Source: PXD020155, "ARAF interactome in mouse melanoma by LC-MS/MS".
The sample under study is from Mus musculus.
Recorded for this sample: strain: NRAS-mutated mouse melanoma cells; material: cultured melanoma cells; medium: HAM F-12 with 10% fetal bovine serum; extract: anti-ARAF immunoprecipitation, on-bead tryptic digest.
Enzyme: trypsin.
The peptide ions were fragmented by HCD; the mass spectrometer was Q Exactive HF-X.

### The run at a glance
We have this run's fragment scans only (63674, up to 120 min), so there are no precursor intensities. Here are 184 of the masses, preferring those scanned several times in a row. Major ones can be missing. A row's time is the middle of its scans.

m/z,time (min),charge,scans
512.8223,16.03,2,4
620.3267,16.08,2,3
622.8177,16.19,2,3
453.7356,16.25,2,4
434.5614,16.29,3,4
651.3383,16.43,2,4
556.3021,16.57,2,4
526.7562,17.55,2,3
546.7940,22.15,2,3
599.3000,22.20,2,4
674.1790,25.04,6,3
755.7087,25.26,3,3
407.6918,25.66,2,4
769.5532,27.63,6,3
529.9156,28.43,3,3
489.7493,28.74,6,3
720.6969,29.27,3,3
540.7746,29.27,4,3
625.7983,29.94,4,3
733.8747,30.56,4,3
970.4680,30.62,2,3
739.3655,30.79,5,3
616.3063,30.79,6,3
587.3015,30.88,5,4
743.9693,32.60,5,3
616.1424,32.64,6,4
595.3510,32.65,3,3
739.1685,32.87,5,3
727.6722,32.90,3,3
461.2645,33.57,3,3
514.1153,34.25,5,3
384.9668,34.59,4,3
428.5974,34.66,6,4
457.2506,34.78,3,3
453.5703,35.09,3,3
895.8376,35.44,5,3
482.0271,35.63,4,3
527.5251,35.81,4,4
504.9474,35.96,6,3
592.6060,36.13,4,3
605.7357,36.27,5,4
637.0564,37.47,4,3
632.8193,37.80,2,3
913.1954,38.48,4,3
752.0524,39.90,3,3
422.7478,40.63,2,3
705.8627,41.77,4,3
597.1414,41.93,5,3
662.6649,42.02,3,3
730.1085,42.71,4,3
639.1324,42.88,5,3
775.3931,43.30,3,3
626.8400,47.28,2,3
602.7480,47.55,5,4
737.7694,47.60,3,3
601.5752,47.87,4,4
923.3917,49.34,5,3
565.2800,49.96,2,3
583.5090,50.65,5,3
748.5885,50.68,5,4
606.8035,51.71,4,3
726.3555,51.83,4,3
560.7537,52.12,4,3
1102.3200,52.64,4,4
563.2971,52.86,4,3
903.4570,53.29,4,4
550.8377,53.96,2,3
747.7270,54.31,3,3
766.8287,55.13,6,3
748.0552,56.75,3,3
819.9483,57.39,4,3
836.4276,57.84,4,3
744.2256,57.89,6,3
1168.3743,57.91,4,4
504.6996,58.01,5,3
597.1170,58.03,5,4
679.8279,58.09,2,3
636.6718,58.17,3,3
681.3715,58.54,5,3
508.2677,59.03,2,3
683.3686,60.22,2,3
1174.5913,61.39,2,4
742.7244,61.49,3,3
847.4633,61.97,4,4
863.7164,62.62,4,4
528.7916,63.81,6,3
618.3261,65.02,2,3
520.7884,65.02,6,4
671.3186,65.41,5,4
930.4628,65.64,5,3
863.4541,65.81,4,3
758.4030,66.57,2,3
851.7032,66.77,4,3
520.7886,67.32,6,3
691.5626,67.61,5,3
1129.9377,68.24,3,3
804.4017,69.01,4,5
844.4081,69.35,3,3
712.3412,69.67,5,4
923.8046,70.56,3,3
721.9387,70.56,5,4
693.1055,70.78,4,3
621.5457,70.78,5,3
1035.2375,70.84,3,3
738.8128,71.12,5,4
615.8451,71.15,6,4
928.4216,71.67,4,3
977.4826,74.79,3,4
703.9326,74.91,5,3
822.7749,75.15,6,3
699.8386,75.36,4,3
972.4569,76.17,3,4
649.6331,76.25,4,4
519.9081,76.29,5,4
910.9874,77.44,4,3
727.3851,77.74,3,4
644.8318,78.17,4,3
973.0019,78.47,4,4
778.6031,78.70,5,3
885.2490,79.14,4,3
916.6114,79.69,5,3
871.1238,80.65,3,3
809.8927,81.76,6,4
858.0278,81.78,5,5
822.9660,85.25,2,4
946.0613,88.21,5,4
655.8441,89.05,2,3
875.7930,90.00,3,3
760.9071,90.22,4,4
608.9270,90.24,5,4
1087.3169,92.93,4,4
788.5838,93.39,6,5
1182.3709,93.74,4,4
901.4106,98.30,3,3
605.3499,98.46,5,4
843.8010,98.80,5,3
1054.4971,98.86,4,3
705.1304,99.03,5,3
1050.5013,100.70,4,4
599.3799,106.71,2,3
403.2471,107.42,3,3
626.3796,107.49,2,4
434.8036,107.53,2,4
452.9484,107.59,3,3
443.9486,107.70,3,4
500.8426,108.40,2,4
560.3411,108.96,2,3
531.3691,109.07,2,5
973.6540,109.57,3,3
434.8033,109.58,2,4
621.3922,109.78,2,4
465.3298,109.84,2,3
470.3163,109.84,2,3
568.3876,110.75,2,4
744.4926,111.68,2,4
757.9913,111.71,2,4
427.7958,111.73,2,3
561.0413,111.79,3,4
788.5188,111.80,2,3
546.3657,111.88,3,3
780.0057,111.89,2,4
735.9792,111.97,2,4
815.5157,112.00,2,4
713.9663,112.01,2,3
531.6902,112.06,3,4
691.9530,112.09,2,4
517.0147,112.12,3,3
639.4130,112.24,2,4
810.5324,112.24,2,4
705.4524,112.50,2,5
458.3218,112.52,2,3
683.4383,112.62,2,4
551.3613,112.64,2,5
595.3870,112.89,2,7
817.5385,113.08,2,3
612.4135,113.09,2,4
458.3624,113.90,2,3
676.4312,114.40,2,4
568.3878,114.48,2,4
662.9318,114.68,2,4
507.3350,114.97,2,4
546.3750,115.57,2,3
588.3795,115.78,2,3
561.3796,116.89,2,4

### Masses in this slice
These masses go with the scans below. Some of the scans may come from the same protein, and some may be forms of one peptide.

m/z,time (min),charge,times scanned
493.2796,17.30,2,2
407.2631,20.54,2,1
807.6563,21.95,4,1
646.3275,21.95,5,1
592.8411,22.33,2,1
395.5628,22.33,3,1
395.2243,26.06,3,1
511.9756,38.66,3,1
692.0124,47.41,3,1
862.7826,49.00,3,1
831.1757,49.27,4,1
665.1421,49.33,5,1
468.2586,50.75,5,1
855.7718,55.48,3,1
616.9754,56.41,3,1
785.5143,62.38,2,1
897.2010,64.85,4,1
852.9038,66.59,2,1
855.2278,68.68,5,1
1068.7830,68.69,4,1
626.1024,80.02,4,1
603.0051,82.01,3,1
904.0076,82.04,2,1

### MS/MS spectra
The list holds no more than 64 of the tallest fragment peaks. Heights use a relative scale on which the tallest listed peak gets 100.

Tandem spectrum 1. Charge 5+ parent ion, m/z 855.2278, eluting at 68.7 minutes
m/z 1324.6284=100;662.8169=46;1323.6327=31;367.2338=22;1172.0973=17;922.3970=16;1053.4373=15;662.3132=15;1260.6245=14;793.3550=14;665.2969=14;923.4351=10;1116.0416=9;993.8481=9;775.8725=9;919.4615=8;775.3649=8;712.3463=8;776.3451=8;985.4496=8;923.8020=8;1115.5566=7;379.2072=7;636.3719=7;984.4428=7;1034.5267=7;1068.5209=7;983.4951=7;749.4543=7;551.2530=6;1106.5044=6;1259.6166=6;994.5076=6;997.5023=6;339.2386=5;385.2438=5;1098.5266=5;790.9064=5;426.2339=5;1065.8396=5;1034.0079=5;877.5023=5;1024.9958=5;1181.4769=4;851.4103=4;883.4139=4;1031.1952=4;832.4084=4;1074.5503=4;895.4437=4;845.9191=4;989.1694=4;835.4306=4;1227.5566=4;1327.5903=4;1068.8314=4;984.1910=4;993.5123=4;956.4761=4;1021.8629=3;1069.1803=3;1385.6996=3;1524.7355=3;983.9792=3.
Peptide: IFLSERHNPTVTGQQEQTYLPKEAPILQMEQNGDFGR (prob. 0.90)
Protein: La-related protein 4 (Larp4, Q8BWW4)
Ions assigned: 339.2386 = LPK internal, 379.2072 = y3+, 426.2339 = PKEA internal, 551.2530 = y5+, 636.3719 = PKEAPI internal, 665.2969 = y6+, 790.9064 = b14++, 793.3550 = y7+, 919.4615 = b16++, 922.3970 = y8+, 956.4761 = y17-H2O++, 983.4951 = b17++, 993.5123 = b26+++, 993.8481 = b26+++ isotope, 997.5023 = b8+, 1024.9958 = b18-H2O++, 1031.1952 = b27+++, 1034.0079 = b18++, 1053.4373 = y9+, 1115.5566 = b19++, 1172.0973 = b20++, 1181.4769 = y10+

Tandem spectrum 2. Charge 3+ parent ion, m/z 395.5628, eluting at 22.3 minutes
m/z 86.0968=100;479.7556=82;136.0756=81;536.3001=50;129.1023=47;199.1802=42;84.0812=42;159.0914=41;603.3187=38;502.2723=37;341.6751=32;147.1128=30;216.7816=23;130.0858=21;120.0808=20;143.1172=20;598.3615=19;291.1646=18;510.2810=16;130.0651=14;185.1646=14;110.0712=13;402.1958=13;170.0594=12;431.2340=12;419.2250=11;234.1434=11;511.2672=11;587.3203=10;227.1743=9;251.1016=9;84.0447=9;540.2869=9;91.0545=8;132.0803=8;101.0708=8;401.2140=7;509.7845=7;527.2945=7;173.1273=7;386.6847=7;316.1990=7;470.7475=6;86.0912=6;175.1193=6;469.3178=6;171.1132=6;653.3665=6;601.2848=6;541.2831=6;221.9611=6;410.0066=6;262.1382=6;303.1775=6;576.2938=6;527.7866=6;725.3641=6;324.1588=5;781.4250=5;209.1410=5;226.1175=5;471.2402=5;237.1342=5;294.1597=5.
Peptide: LLTRNPAQGSK (prob. 0.99)
Protein: Pyrroline-5-carboxylate reductase 2 (Pycr2, Q922Q4)
Ions assigned: 84.0447 = immonium Q-NH3, 84.0812 = immonium K-NH3, 86.0968 = immonium L/I, 101.0708 = immonium Q, 129.1023 = y1-H2O+, 130.0858 = y1-NH3+, 147.1128 = y1+, 199.1802 = a2+, 227.1743 = b2+, 234.1434 = y2+, 291.1646 = y3+, 294.1597 = y6++, 401.2140 = y4-H2O+, 402.1958 = y4-NH3+, 419.2250 = y4+, 470.7475 = y9-H2O++, 471.2402 = y9-NH3++, 479.7556 = y9++, 511.2672 = b10-NH3++, 527.2945 = y10-H2O++, 527.7866 = y10-NH3++, 536.3001 = y10++, 587.3203 = y6+, 598.3615 = b5+

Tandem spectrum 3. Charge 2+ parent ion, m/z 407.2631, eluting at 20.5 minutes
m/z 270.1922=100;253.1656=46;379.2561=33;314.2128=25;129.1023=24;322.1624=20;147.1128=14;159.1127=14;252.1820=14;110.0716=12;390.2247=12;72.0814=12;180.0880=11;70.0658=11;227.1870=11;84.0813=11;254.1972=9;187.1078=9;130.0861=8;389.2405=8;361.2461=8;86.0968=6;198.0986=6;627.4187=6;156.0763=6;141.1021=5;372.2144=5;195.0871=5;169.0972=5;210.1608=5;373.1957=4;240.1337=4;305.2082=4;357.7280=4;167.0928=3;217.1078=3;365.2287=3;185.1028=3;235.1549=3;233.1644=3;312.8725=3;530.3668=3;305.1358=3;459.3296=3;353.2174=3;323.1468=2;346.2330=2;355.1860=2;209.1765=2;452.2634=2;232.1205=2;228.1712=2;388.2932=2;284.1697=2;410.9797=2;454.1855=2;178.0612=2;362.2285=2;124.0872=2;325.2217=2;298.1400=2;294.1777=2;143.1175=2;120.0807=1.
Peptide: VSPAALKK (prob. 0.99)
Protein: Pyrroline-5-carboxylate reductase 2 (Pycr2, Q922Q4)
Ions assigned: 70.0658 = immonium P, 72.0814 = immonium V, 84.0813 = immonium K-NH3, 86.0968 = immonium L/I, 129.1023 = y1-H2O+, 130.0861 = y1-NH3+, 147.1128 = y1+, 159.1127 = a2+, 169.0972 = b2-H2O+, 187.1078 = b2+, 240.1337 = PAA internal, 314.2128 = y6++, 353.2174 = PAAL internal, 357.7280 = y7++, 388.2932 = y3+, 459.3296 = y4+, 530.3668 = y5+, 627.4187 = y6+

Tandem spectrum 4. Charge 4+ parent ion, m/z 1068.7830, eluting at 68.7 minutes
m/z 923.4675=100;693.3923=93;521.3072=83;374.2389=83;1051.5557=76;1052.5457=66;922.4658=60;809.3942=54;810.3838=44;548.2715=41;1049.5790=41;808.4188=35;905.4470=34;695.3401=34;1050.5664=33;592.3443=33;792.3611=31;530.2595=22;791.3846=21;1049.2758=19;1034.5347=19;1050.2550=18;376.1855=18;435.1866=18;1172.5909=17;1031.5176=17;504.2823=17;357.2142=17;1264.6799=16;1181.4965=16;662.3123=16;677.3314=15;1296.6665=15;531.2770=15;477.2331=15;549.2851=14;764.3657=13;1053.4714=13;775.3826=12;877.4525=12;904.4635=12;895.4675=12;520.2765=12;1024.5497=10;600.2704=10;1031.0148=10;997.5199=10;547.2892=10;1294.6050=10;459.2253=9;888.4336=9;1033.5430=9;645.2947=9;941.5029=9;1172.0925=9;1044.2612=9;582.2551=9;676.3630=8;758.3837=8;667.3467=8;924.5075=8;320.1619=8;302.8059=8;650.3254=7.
The same neutral mass as scan 1, in a different charge state and at about the same time. Recurring here: that scan's b8+, b20++ and y10+.
Peptide: IFLSERHNPTVTGQQEQTYLPKEAPILQMEQNGDFGR (prob. 0.60)
Protein: La-related protein 4 (Larp4, Q8BWW4), if the peptide is right
Ions assigned: 374.2389 = b3+, 582.2551 = y10-H2O++, 695.3401 = y12-H2O++, 923.4675 = b24+++, 997.5199 = b8+, 1172.0925 = b20++, 1172.5909 = b20++ isotope, 1181.4965 = y10+, 1294.6050 = y11+

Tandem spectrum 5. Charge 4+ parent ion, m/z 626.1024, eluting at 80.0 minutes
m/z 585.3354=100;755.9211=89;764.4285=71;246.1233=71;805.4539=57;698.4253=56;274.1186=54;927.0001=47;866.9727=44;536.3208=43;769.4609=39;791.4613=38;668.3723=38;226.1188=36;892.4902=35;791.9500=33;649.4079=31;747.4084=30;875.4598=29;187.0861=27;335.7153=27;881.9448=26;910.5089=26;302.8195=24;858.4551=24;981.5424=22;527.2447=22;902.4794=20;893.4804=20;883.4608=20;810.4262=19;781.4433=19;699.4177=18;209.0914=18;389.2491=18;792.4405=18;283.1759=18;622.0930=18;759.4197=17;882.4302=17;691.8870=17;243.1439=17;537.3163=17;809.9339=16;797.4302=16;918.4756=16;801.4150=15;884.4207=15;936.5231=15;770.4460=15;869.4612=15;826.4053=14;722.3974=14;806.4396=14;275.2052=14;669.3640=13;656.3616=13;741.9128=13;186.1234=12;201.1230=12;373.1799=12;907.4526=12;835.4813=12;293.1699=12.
Peptide: unidentified

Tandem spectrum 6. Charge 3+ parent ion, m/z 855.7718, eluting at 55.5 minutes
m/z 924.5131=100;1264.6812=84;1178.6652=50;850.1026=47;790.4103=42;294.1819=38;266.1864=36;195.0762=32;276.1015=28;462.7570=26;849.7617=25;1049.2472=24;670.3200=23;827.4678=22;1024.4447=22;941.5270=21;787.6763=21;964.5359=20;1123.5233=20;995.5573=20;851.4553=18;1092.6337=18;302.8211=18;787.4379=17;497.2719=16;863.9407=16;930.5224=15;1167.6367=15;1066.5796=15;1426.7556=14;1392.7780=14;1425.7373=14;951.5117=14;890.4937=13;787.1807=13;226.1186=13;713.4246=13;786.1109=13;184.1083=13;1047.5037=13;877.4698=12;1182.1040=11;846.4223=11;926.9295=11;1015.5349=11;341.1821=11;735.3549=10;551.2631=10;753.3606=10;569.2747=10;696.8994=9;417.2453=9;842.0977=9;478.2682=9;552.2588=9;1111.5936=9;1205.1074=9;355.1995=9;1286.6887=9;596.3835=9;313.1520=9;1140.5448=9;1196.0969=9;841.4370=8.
Peptide: RSYETMAGAGVPFSANGRPLASGIR (prob. 0.90)
Protein: Metastasis-associated protein MTA2 (Mta2, Q9R190)
Ions assigned: 713.4246 = y7+, 849.7617 = precursor-H2O+++, 850.1026 = precursor-NH3+++, 890.4937 = y19-H2O++, 926.9295 = b18++, 1015.5349 = y21++, 1024.4447 = b10+, 1123.5233 = b11+, 1196.0969 = b24++, 1205.1074 = y24++, 1425.7373 = y14-NH3+

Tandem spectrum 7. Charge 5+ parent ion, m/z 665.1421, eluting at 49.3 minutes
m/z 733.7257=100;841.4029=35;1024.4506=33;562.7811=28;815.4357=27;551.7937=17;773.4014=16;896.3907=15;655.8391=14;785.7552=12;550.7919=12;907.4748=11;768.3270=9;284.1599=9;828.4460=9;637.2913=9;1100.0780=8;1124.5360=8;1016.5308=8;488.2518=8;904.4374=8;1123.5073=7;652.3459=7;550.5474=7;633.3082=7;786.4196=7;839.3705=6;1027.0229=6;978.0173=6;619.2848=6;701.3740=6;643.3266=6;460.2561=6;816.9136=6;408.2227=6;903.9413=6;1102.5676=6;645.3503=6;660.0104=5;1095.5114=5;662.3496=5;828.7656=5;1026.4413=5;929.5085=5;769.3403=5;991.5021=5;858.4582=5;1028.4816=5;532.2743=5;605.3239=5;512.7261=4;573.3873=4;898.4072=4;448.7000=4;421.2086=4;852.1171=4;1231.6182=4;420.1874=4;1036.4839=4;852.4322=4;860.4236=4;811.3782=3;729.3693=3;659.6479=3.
Peptide: RSYETMAGAGVPFSANGRPLASGIRSSSQPAAK (prob. 0.90)
Protein: Metastasis-associated protein MTA2 (Mta2, Q9R190)
Ions assigned: 420.1874 = b7++, 448.7000 = b8++, 512.7261 = b10++, 619.2848 = b5-H2O+, 637.2913 = b5+, 652.3459 = y20+++, 701.3740 = y21+++, 733.7257 = y22+++, 768.3270 = b6+, 785.7552 = y24+++, 811.3782 = b16-H2O++, 828.4460 = y26+++, 839.3705 = b7+, 852.1171 = y27+++, 896.3907 = b8+, 978.0173 = y20++, 1024.4506 = b10+, 1100.0780 = y22++, 1123.5073 = b11+

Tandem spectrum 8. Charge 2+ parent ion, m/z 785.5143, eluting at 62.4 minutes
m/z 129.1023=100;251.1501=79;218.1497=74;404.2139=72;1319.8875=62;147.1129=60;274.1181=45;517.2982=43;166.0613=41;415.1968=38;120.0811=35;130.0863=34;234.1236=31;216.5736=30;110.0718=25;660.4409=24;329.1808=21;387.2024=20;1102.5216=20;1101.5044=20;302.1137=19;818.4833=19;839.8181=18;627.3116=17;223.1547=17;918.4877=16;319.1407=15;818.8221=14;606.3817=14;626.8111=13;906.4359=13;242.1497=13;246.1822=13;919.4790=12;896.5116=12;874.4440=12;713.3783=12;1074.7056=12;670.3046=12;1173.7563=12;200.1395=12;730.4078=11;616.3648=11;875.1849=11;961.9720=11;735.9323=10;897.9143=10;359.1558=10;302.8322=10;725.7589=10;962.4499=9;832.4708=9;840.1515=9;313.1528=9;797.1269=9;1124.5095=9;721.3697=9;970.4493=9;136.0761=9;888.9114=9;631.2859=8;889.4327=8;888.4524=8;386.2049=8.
Peptide: IHPLVRLPLATIVK (prob. 0.90)
Protein: Metastasis-associated protein MTA2 (Mta2, Q9R190)
Ions assigned: 110.0718 = immonium H, 129.1023 = y1-H2O+, 130.0863 = y1-NH3+, 147.1129 = y1+, 223.1547 = a2+, 246.1822 = y2+, 251.1501 = b2+, 606.3817 = b11++, 660.4409 = y12++, 1319.8875 = y12+

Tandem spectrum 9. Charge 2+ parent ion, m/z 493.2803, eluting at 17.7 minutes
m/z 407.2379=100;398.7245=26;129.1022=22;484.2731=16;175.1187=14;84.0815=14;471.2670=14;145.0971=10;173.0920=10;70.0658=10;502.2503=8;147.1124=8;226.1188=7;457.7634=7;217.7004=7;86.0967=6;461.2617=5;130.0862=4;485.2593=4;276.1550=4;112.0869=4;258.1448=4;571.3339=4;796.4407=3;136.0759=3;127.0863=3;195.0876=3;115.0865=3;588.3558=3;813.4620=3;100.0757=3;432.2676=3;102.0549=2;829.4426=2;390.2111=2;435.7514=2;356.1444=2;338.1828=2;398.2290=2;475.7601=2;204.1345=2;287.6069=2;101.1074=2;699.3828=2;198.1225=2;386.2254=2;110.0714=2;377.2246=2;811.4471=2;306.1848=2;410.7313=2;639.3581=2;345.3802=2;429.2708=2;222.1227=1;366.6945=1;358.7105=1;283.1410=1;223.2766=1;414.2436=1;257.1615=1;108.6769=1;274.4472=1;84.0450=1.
Peptide: ATPQGVTRR (prob. 0.99)
Protein: La-related protein 4 (Larp4, Q8BWW4)
Ions assigned: 70.0658 = immonium P, 84.0450 = immonium Q-NH3, 112.0869 = immonium R-NH3, 145.0971 = a2+, 173.0920 = b2+, 175.1187 = y1+, 198.1225 = PQ-CO internal, 226.1188 = PQ internal, 257.1615 = y4-H2O++, 258.1448 = GVT internal, 283.1410 = PQG internal, 358.7105 = y6++, 398.2290 = y7-H2O++, 398.7245 = y7-NH3++, 407.2379 = y7++, 414.2436 = GVTR internal, 432.2676 = y3+, 457.7634 = y8++, 484.2731 = precursor-H2O++, 571.3339 = y5-NH3+, 588.3558 = y5+, 639.3581 = PQGVTR internal, 699.3828 = y6-NH3+, 796.4407 = y7-NH3+, 811.4471 = b8+, 813.4620 = y7+

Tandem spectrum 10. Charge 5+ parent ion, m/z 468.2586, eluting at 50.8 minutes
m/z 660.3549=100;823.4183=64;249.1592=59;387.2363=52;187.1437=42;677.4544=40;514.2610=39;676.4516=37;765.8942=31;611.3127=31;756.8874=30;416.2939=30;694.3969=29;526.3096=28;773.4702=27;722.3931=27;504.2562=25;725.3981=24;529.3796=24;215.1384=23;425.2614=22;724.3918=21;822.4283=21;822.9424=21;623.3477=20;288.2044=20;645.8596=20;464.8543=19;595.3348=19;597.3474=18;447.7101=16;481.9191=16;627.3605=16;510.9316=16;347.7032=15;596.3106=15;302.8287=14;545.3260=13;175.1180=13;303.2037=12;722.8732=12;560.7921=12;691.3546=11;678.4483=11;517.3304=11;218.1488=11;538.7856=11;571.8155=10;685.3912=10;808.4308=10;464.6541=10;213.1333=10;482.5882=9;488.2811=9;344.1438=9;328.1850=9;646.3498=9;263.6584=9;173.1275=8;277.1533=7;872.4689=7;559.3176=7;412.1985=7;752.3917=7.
Peptide: HRELFLSRQFESLPATHIR (prob. 0.90)
Protein: Metastasis-associated protein MTA2 (Mta2, Q9R190)
Ions assigned: 175.1180 = y1+, 213.1333 = y3++, 263.6584 = y4++, 288.2044 = y2+, 347.7032 = y6++, 425.2614 = y3+, 464.6541 = precursor-H2O^5, 464.8543 = precursor-NH3^5, 481.9191 = b11+++, 510.9316 = b12+++, 526.3096 = y4+, 597.3474 = y5+, 694.3969 = y6+, 756.8874 = b12-H2O++, 765.8942 = b12++, 822.4283 = b13++
Probably co-isolated: IREDPLFIIRK [z=3] - 514.2610 = b4+, 529.3796 = y4+, 611.3127 = b5+, 676.4516 = y5+

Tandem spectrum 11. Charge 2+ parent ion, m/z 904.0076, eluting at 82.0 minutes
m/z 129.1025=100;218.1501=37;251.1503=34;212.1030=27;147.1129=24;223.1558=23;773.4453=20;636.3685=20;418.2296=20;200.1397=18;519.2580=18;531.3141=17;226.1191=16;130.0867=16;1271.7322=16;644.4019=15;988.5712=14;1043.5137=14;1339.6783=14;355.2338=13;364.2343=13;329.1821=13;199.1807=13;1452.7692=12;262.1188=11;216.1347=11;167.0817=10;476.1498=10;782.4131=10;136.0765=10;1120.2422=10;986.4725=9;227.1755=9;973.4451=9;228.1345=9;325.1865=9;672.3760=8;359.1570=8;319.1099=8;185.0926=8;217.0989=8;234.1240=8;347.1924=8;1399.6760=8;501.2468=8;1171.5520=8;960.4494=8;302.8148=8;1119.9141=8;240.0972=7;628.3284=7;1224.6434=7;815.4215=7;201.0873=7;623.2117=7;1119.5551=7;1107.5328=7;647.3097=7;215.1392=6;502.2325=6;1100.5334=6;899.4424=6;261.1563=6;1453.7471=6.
Peptide: LLQLDEEFQLFKGVK (prob. 0.90)
Protein: tRNA (cytidine(32)/guanosine(34)-2'-O)-methyltransferase (Ftsj1, Q8CBC7)
Ions assigned: 129.1025 = y1-H2O+, 130.0867 = y1-NH3+, 147.1129 = y1+, 199.1807 = a2+, 227.1755 = b2+, 355.2338 = b3+, 782.4131 = y13-NH3++, 1224.6434 = y10+, 1339.6783 = y11+, 1452.7692 = y12+

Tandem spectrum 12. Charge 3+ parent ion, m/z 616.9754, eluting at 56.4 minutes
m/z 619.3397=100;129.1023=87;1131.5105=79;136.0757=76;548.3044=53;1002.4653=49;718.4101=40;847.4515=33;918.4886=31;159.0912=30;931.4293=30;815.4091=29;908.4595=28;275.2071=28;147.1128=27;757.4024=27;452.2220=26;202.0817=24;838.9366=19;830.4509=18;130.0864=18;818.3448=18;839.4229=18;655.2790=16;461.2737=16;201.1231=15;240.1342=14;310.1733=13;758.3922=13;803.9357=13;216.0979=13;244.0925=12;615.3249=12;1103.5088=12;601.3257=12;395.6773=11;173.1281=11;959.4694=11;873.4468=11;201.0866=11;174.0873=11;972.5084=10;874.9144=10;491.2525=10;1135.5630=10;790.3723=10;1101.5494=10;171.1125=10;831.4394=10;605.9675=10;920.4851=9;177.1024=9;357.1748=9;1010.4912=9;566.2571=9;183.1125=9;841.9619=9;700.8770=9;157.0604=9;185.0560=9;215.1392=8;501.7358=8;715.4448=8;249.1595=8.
Peptide: GDYYRYLAEVASGEKK (prob. 0.99)
Protein: 14-3-3 protein eta (Ywhah, P68510)
Ions assigned: 129.1023 = y1-H2O+, 130.0864 = y1-NH3+, 136.0757 = immonium Y, 147.1128 = y1+, 171.1125 = VA internal, 201.0866 = AE internal, 216.0979 = ASG internal, 275.2071 = y2+, 310.1733 = y6++, 461.2737 = y4+, 501.7358 = b8++, 548.3044 = y5+, 566.2571 = b9++, 601.3257 = y6-H2O+, 619.3397 = y6+, 655.2790 = b5+, 718.4101 = y7+, 757.4024 = y13++, 818.3448 = b6+, 838.9366 = y14++, 847.4515 = y8+, 918.4886 = y9+, 931.4293 = b7+, 1002.4653 = b8+, 1103.5088 = a9+, 1131.5105 = b9+

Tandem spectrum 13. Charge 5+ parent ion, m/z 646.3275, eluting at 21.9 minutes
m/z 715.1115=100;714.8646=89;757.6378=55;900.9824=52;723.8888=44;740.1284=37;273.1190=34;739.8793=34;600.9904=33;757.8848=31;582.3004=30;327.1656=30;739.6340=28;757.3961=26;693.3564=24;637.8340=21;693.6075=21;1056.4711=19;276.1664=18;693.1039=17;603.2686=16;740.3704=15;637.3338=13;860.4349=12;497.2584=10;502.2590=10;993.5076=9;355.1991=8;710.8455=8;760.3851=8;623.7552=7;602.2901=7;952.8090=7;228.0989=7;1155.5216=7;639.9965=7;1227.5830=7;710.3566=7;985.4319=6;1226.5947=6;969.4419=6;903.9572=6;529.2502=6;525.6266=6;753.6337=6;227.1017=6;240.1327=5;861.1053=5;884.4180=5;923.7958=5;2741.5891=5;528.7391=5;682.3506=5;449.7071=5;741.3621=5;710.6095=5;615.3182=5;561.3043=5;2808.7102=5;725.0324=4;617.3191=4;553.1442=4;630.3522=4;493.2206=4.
Peptide: SNAVSPTRNEENGAPEKPVEKPHEKPETR (prob. 0.90)
Protein: La-related protein 4 (Larp4, Q8BWW4)
Ions assigned: 273.1190 = b3+, 276.1664 = y2+, 355.1991 = PEK internal, 497.2584 = y8++, 502.2590 = y4+, 525.6266 = y13+++, 561.3043 = y9++, 600.9904 = y15+++, 617.3191 = y10-NH3++, 630.3522 = y5+, 723.8888 = y12++, 900.9824 = y15++, 923.7958 = y24+++, 952.8090 = y25+++, 993.5076 = y8+, 1226.5947 = b23-NH3++

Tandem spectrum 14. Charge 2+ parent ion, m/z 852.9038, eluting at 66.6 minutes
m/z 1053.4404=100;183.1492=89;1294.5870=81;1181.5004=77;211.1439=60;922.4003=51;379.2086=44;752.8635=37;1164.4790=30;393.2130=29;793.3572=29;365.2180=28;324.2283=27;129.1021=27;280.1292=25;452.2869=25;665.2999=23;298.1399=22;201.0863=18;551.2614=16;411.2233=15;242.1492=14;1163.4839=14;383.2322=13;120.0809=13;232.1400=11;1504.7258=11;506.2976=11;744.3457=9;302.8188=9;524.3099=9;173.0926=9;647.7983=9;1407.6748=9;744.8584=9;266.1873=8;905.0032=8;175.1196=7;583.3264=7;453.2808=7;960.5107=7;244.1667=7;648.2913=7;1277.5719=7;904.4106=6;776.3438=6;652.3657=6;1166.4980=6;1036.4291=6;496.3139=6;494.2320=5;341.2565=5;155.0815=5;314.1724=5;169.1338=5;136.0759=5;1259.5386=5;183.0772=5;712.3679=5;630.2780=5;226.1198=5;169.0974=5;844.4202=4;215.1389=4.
Against scan 1, the neutral mass is about 2567.31 Da lighter. Recurring here: scan 1's y3+, y5+, y6+, y7+, y8+, y9+ and y10+.
Peptide: EAPILQMEQNGDFGR (prob. 0.99)
Protein: La-related protein 4 (Larp4, Q8BWW4)
Ions assigned: 120.0809 = immonium F, 169.0974 = AP internal, 173.0926 = a2+, 175.1196 = y1+, 183.0772 = b2-H2O+, 183.1492 = PI-CO internal, 201.0863 = b2+, 211.1439 = PI internal, 232.1400 = y2+, 242.1492 = LQ internal, 280.1292 = b3-H2O+, 298.1399 = b3+, 324.2283 = PIL internal, 379.2086 = y3+, 393.2130 = b4-H2O+, 411.2233 = b4+, 452.2869 = PILQ internal, 494.2320 = y4+, 496.3139 = a5+, 506.2976 = b5-H2O+, 524.3099 = b5+, 551.2614 = y5+, 583.3264 = PILQM internal, 647.7983 = y11++, 652.3657 = b6+, 665.2999 = y6+, 712.3679 = PILQME internal, 744.3457 = y13-NH3++, 752.8635 = y13++, 793.3572 = y7+, 922.4003 = y8+, 1053.4404 = y9+, 1163.4839 = y10-H2O+, 1164.4790 = y10-NH3+, 1181.5004 = y10+, 1294.5870 = y11+, 1407.6748 = y12+, 1504.7258 = y13+

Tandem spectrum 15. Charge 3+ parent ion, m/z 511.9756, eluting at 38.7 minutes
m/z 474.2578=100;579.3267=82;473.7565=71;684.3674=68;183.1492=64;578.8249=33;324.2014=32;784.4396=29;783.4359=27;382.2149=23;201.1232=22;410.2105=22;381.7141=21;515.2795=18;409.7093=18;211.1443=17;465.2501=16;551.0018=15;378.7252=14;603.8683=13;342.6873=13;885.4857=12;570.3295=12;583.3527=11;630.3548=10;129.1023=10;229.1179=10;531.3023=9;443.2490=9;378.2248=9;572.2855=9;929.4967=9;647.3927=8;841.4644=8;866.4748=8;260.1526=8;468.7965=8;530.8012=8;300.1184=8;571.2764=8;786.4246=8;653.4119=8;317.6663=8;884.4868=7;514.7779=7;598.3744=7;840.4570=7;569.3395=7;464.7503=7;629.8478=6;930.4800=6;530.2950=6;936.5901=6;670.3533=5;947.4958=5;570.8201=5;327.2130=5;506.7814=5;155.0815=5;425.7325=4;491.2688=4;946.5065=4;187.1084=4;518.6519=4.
Peptide: DLVAQAPLKPKTPR (prob. 0.90)
Protein: Metastasis-associated protein MTA2 (Mta2, Q9R190)
Ions assigned: 201.1232 = a2+, 229.1179 = b2+, 468.7965 = y8++, 598.3744 = y5+, 603.8683 = y11++, 653.4119 = y12++, 936.5901 = y8+

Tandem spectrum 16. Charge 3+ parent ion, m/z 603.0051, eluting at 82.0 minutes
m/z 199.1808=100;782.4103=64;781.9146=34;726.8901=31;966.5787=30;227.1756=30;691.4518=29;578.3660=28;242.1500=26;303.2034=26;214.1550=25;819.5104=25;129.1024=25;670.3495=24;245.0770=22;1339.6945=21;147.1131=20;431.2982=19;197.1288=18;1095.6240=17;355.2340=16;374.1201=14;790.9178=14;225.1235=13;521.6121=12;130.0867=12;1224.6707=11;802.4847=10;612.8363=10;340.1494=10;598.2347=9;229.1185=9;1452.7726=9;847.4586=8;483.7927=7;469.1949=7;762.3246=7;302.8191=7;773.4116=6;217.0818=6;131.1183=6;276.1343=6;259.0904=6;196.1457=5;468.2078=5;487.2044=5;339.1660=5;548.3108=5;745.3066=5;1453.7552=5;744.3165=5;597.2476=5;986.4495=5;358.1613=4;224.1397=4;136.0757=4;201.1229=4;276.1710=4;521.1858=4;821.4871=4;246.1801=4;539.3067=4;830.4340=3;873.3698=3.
The same neutral mass as scan 11, at another charge and at about the same time. Recurring here: that scan's b2+, b3+, y1+, y10+, y11+ and y12+.
Peptide: LLQLDEEFQLFKGVK (prob. 0.99)
Protein: tRNA (cytidine(32)/guanosine(34)-2'-O)-methyltransferase (Ftsj1, Q8CBC7)
Ions assigned: 129.1024 = y1-H2O+, 130.0867 = y1-NH3+, 147.1131 = y1+, 199.1808 = a2+, 201.1229 = LD-CO internal, 214.1550 = LQ-CO internal, 217.0818 = DE-CO internal, 227.1756 = b2+, 229.1185 = LD internal, 242.1500 = LQ internal, 245.0770 = DE internal, 246.1801 = y2+, 259.0904 = EE internal, 276.1343 = FQ internal, 276.1710 = FK internal, 303.2034 = y3+, 340.1494 = LDE-H2O internal, 355.2340 = b3+, 358.1613 = LDE internal, 374.1201 = DEE internal, 431.2982 = y4+, 483.7927 = y8++, 487.2044 = LDEE internal, 521.1858 = DEEF internal, 539.3067 = y9-H2O++, 548.3108 = y9++, 578.3660 = y5+, 612.8363 = y10++, 670.3495 = y11++, 691.4518 = y6+, 726.8901 = y12++, 781.9146 = y13-H2O++, 782.4103 = y13-NH3++, 790.9178 = y13++, 802.4847 = y7-NH3+, 819.5104 = y7+, 847.4586 = y14++, 966.5787 = y8+, 1095.6240 = y9+, 1224.6707 = y10+, 1339.6945 = y11+, 1452.7726 = y12+

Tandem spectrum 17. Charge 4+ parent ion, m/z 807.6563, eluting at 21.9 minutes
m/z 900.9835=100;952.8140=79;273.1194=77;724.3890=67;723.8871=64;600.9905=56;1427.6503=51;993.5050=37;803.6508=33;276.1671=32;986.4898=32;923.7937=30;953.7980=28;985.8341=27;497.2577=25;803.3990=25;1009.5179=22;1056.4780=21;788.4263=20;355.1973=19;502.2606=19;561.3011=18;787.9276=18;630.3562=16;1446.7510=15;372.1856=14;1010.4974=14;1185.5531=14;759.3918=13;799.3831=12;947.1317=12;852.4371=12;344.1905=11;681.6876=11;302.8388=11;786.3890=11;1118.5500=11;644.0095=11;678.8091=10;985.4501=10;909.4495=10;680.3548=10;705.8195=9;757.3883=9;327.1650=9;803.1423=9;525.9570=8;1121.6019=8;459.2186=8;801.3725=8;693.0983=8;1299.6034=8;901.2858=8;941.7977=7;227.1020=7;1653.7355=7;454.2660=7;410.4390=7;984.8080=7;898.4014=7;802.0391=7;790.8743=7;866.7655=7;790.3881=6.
The same neutral mass as scan 13, in a different charge state and at about the same time. The peaks in common include scan 13's y8+, y8++, y9++, y12++, y15++, y15+++, y24+++ and y25+++.
Peptide: SNAVSPTRNEENGAPEKPVEKPHEKPETR (prob. 0.99)
Protein: La-related protein 4 (Larp4, Q8BWW4)
Ions assigned: 227.1020 = PE internal, 273.1194 = b3+, 276.1671 = y2+, 344.1905 = a4+, 355.1973 = PEK internal, 372.1856 = b4+, 454.2660 = EKPV internal, 459.2186 = b5+, 497.2577 = y8++, 502.2606 = y4+, 561.3011 = y9++, 600.9905 = y15+++, 630.3562 = y5+, 678.8091 = b13++, 680.3548 = PEKPVE internal, 681.6876 = y18+++, 705.8195 = b14-NH3++, 723.8871 = y12++, 724.3890 = y12++ isotope, 757.3883 = y27++++, 759.3918 = y6+, 787.9276 = y13++, 788.4263 = y13++ isotope, 803.1423 = precursor-H2O++++, 803.3990 = precursor-NH3++++, 803.6508 = precursor-NH3++++ isotope, 866.7655 = b24+++, 900.9835 = y15++, 909.4495 = b25+++, 923.7937 = y24+++, 941.7977 = b26+++, 952.8140 = y25+++, 984.8080 = b27+++, 985.8341 = y26+++, 993.5050 = y8+, 1009.5179 = y27+++, 1121.6019 = y9+, 1185.5531 = b11+, 1299.6034 = b12+, 1427.6503 = b14+, 1446.7510 = y12+, 1653.7355 = b16+

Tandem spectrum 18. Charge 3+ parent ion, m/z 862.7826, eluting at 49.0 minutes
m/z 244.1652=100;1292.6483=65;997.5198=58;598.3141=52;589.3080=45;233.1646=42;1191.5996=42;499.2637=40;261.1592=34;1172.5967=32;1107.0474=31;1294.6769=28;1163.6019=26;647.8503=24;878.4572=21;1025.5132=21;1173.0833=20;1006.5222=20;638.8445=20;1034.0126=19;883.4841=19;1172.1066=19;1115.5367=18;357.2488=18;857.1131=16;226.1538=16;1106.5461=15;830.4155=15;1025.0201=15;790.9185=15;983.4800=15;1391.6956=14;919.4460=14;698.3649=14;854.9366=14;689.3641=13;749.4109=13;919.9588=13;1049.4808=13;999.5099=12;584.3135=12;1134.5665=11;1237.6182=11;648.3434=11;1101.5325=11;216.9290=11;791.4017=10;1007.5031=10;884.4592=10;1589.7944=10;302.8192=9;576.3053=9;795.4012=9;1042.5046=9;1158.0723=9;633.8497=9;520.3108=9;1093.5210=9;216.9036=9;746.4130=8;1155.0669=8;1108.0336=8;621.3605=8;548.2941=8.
Compared with scan 1, this peptide measures about 1685.78 Da lighter. The peaks in common include that scan's b8+, b14++, b16++, b17++, b18++, b19++ and b20++.
Peptide: IFLSERHNPTVTGQQEQTYLPK (prob. 0.99)
Protein: La-related protein 4 (Larp4, Q8BWW4)
Ions assigned: 226.1538 = y2-H2O+, 233.1646 = a2+, 244.1652 = y2+, 261.1592 = b2+, 357.2488 = y3+, 499.2637 = b8++, 520.3108 = y4+, 589.3080 = b10-H2O++, 598.3141 = b10++, 621.3605 = y5+, 638.8445 = b11-H2O++, 647.8503 = b11++, 689.3641 = b12-H2O++, 698.3649 = b12++, 746.4130 = b6+, 749.4109 = y6+, 790.9185 = b14++, 795.4012 = y14++, 854.9366 = b15++, 857.1131 = precursor-NH3+++, 878.4572 = y7+, 883.4841 = b7+, 919.4460 = b16++, 983.4800 = b17++, 997.5198 = b8+, 1006.5222 = y8+, 1025.0201 = b18-H2O++, 1025.5132 = b18-NH3++, 1034.0126 = b18++, 1106.5461 = b19-H2O++, 1107.0474 = y19++, 1115.5367 = b19++, 1134.5665 = y9+, 1155.0669 = y20-NH3++, 1163.6019 = y20++, 1172.1066 = b20++, 1191.5996 = y10+, 1292.6483 = y11+, 1294.6769 = b11+, 1391.6956 = y12+, 1589.7944 = y14+

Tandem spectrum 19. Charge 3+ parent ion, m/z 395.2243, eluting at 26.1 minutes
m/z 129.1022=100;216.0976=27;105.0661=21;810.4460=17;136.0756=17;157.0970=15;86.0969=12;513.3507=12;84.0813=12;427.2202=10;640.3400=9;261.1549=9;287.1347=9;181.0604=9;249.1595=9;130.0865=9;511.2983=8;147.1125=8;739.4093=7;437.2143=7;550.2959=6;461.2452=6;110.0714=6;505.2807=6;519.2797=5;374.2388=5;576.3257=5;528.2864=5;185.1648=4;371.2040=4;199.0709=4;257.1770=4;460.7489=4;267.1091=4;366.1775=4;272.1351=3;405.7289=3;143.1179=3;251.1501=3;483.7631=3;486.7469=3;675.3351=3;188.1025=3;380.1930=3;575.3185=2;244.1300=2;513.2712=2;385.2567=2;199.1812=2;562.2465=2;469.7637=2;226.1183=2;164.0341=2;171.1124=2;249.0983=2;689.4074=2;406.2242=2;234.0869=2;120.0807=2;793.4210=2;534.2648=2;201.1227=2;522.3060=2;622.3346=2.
Peptide: RDVYYRLAK (prob. 0.99)
Protein: tRNA (cytidine(32)/guanosine(34)-2'-O)-methyltransferase (Ftsj1, Q8CBC7)
Ions assigned: 84.0813 = immonium K-NH3, 86.0969 = immonium L/I, 129.1022 = y1-H2O+, 130.0865 = y1-NH3+, 136.0756 = immonium Y, 147.1125 = y1+, 201.1227 = y2-NH3+, 272.1351 = b2+, 371.2040 = b3+, 427.2202 = b6++, 483.7631 = b7++, 505.2807 = y8-H2O++, 519.2797 = b8++, 534.2648 = b4+
Probably co-isolated: GVSQAVEHINK [z=3] - 157.0970 = b2+, 244.1300 = b3+, 261.1549 = y2+, 374.2388 = y3+, 511.2983 = y4+, 640.3400 = y5+, 739.4093 = y6+, 810.4460 = y7+

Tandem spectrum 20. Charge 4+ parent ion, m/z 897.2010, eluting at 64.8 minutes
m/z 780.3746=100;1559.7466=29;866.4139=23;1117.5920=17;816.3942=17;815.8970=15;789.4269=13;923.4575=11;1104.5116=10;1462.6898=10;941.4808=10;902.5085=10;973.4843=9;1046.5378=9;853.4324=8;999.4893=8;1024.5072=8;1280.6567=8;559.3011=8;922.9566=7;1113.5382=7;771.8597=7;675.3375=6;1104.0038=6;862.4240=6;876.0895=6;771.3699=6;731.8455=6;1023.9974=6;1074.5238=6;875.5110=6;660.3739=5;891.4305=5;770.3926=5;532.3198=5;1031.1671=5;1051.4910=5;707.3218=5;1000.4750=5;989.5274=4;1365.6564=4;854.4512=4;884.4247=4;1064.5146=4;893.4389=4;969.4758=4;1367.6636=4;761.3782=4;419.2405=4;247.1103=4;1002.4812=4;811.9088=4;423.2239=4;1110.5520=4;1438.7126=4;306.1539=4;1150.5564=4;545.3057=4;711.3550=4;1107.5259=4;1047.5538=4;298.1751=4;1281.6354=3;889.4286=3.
Peptide: PAHILQEISGAYSATTTITAPPSGGQQNGGEKFEK (prob. 0.99)
Protein: Stearoyl-CoA desaturase 2 (Scd2, P13011)
Ions assigned: 306.1539 = b3+, 419.2405 = b4+, 423.2239 = y3+, 532.3198 = b5+, 559.3011 = b11++, 660.3739 = b6+, 675.3375 = b13-H2O++, 711.3550 = b14-NH3++, 731.8455 = y14++, 761.3782 = b15-H2O++, 770.3926 = b15++, 771.3699 = y15-H2O++, 771.8597 = y15-NH3++, 780.3746 = y15++, 789.4269 = b7+, 811.9088 = b16-H2O++, 815.8970 = y16++, 816.3942 = y16++ isotope, 862.4240 = b17-H2O++, 866.4139 = y17++, 891.4305 = y8-NH3+, 902.5085 = b8+, 922.9566 = y18++, 923.4575 = y18++ isotope, 973.4843 = y19++, 989.5274 = b9+, 1023.9974 = y20++, 1024.5072 = y20++ isotope, 1074.5238 = y21++, 1117.5920 = b11+, 1280.6567 = b12+, 1365.6564 = y13+, 1438.7126 = b14+, 1462.6898 = y14+, 1559.7466 = y15+

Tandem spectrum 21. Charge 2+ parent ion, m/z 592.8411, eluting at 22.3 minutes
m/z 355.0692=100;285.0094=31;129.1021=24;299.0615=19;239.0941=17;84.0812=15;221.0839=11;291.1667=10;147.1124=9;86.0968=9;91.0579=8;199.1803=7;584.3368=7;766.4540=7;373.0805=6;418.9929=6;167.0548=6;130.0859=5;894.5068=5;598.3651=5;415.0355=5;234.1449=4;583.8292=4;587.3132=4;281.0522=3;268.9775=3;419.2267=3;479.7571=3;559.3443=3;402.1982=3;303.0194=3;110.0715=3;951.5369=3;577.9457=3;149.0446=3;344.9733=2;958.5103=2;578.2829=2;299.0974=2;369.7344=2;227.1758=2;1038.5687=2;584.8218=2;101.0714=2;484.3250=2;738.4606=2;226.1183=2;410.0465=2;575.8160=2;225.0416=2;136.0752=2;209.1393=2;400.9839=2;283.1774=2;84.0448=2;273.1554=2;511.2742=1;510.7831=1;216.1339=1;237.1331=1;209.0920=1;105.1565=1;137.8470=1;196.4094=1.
Same neutral mass as scan 2, at another charge and at about the same time. Shared peaks include that scan's b2+, b5+, y1+, y2+, y3+, y4+, y6+ and y9++.
Peptide: LLTRNPAQGSK (prob. 0.99)
Protein: Pyrroline-5-carboxylate reductase 2 (Pycr2, Q922Q4)
Ions assigned: 84.0448 = immonium Q-NH3, 84.0812 = immonium K-NH3, 86.0968 = immonium L/I, 101.0714 = immonium Q, 129.1021 = y1-H2O+, 130.0859 = y1-NH3+, 147.1124 = y1+, 199.1803 = a2+, 216.1339 = y2-H2O+, 227.1758 = b2+, 234.1449 = y2+, 273.1554 = y3-H2O+, 291.1667 = y3+, 402.1982 = y4-NH3+, 419.2267 = y4+, 479.7571 = y9++, 484.3250 = b4+, 510.7831 = b10-H2O++, 511.2742 = b10-NH3++, 583.8292 = precursor-H2O++, 584.3368 = precursor-NH3++, 587.3132 = y6+, 598.3651 = b5+, 738.4606 = a7+, 766.4540 = b7+, 894.5068 = b8+, 951.5369 = b9+, 958.5103 = y9+, 1038.5687 = b10+

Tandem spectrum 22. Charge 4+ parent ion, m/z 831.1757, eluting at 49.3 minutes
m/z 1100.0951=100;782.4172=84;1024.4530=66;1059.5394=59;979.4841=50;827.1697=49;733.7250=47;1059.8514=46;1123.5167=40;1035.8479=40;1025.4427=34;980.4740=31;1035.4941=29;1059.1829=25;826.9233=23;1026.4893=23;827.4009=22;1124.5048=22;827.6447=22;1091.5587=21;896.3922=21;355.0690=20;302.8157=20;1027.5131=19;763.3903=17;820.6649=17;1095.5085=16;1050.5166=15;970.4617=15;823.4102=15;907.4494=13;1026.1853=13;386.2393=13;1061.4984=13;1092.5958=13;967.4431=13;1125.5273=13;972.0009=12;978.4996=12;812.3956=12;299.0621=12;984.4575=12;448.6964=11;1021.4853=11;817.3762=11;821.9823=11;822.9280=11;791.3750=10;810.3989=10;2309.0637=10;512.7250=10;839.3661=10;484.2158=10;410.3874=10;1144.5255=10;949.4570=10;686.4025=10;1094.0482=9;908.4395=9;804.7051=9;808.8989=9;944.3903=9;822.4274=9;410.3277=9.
The same neutral mass as scan 7, at another charge and at about the same time. The peaks in common include that scan's b7+, b8+, b8++, b10+, b10++, b11+, y22++ and y22+++.
Peptide: RSYETMAGAGVPFSANGRPLASGIRSSSQPAAK (prob. 0.60)
Protein: Metastasis-associated protein MTA2 (Mta2, Q9R190), if the peptide is right
Ions assigned: 386.2393 = y4+, 448.6964 = b8++, 484.2158 = b9++, 512.7250 = b10++, 733.7250 = y22+++, 826.9233 = precursor-NH3++++, 827.1697 = precursor-NH3++++ isotope, 839.3661 = b7+, 896.3922 = b8+, 967.4431 = b9+, 979.4841 = b29+++, 1024.4530 = b10+, 1059.1829 = b32+++, 1091.5587 = y22-NH3++, 1100.0951 = y22++, 1123.5167 = b11+

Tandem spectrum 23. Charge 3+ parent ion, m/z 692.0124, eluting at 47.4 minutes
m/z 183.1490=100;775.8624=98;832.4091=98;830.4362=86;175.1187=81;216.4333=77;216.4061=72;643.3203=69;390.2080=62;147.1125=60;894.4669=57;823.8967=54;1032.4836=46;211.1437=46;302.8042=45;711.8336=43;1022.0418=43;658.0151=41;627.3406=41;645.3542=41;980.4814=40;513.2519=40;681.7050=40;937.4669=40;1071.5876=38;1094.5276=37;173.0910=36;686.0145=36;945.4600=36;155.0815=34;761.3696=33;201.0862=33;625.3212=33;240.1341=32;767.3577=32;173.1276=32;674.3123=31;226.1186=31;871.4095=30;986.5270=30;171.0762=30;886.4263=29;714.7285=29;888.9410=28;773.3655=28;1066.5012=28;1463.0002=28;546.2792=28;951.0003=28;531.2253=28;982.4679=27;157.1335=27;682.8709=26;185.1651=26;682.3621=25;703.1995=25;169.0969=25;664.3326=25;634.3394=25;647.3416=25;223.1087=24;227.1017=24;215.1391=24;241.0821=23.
Relative to scan 14, the neutral mass is about 369.22 Da heavier. Recurring here: scan 14's b2+ and y1+. Moved by the same mass, divided by the ion's charge: scan 14's y11++ to 832.4091 (y14++ here), y13++ to 937.4669 (y16++ here).
Peptide: EAPILQMEQNGDFGRGRR (prob. 0.90)
Protein: La-related protein 4 (Larp4, Q8BWW4)
Ions assigned: 173.0910 = a2+, 175.1187 = y1+, 201.0862 = b2+, 625.3212 = y16+++, 686.0145 = precursor-H2O+++, 711.8336 = y12++, 767.3577 = y13-NH3++, 775.8624 = y13++, 823.8967 = y14-NH3++, 832.4091 = y14++, 888.9410 = y15++, 937.4669 = y16++

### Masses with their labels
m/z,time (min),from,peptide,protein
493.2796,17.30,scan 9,ATPQGVTRR,Larp4
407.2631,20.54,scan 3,VSPAALKK,Pycr2
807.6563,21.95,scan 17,SNAVSPTRNEENGAPEKPVEKPHEKPETR,Larp4
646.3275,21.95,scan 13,SNAVSPTRNEENGAPEKPVEKPHEKPETR,Larp4
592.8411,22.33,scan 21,LLTRNPAQGSK,Pycr2
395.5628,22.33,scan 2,LLTRNPAQGSK,Pycr2
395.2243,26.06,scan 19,RDVYYRLAK,Ftsj1
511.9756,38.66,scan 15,DLVAQAPLKPKTPR,Mta2
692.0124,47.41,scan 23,EAPILQMEQNGDFGRGRR,Larp4
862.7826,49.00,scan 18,IFLSERHNPTVTGQQEQTYLPK,Larp4
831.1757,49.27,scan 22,RSYETMAGAGVPFSANGRPLASGIRSSSQPAAK (uncertain),"Mta2, if the peptide is right"
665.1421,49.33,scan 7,RSYETMAGAGVPFSANGRPLASGIRSSSQPAAK,Mta2
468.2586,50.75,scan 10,HRELFLSRQFESLPATHIR,Mta2
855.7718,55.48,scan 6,RSYETMAGAGVPFSANGRPLASGIR,Mta2
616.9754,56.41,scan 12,GDYYRYLAEVASGEKK,Ywhah
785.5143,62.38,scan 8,IHPLVRLPLATIVK,Mta2
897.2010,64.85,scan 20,PAHILQEISGAYSATTTITAPPSGGQQNGGEKFEK,Scd2
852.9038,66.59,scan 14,EAPILQMEQNGDFGR,Larp4
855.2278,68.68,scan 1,IFLSERHNPTVTGQQEQTYLPKEAPILQMEQNGDFGR,Larp4
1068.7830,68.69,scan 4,IFLSERHNPTVTGQQEQTYLPKEAPILQMEQNGDFGR (uncertain),"Larp4, if the peptide is right"
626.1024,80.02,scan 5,unlabelled,-
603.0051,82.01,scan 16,LLQLDEEFQLFKGVK,Ftsj1
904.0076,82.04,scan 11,LLQLDEEFQLFKGVK,Ftsj1

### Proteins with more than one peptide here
- Scans 1, 9, 13, 14, 17, 18 and 23: 6 peptides of La-related protein 4 (Larp4, Q8BWW4). These scans cover residues 402-441, 638-666 and 698-706 of its 719 residues. Scan 4 may belong here too.
- Scans 2, 3 and 21: 2 peptides of Pyrroline-5-carboxylate reductase 2 (Pycr2, Q922Q4). These scans cover residues 277-284 and 308-318 of its 320 residues.
- Scans 6, 7, 8, 10 and 15: 5 peptides of Metastasis-associated protein MTA2 (Mta2, Q9R190). These scans cover residues 85-103, 509-536 and 560-592 of its 668 residues. Scan 22 may belong here too.
- Scans 11, 16 and 19: 2 peptides of tRNA (cytidine(32)/guanosine(34)-2'-O)-methyltransferase (Ftsj1, Q8CBC7). These scans cover residues 9-17 and 29-43 of its 324 residues.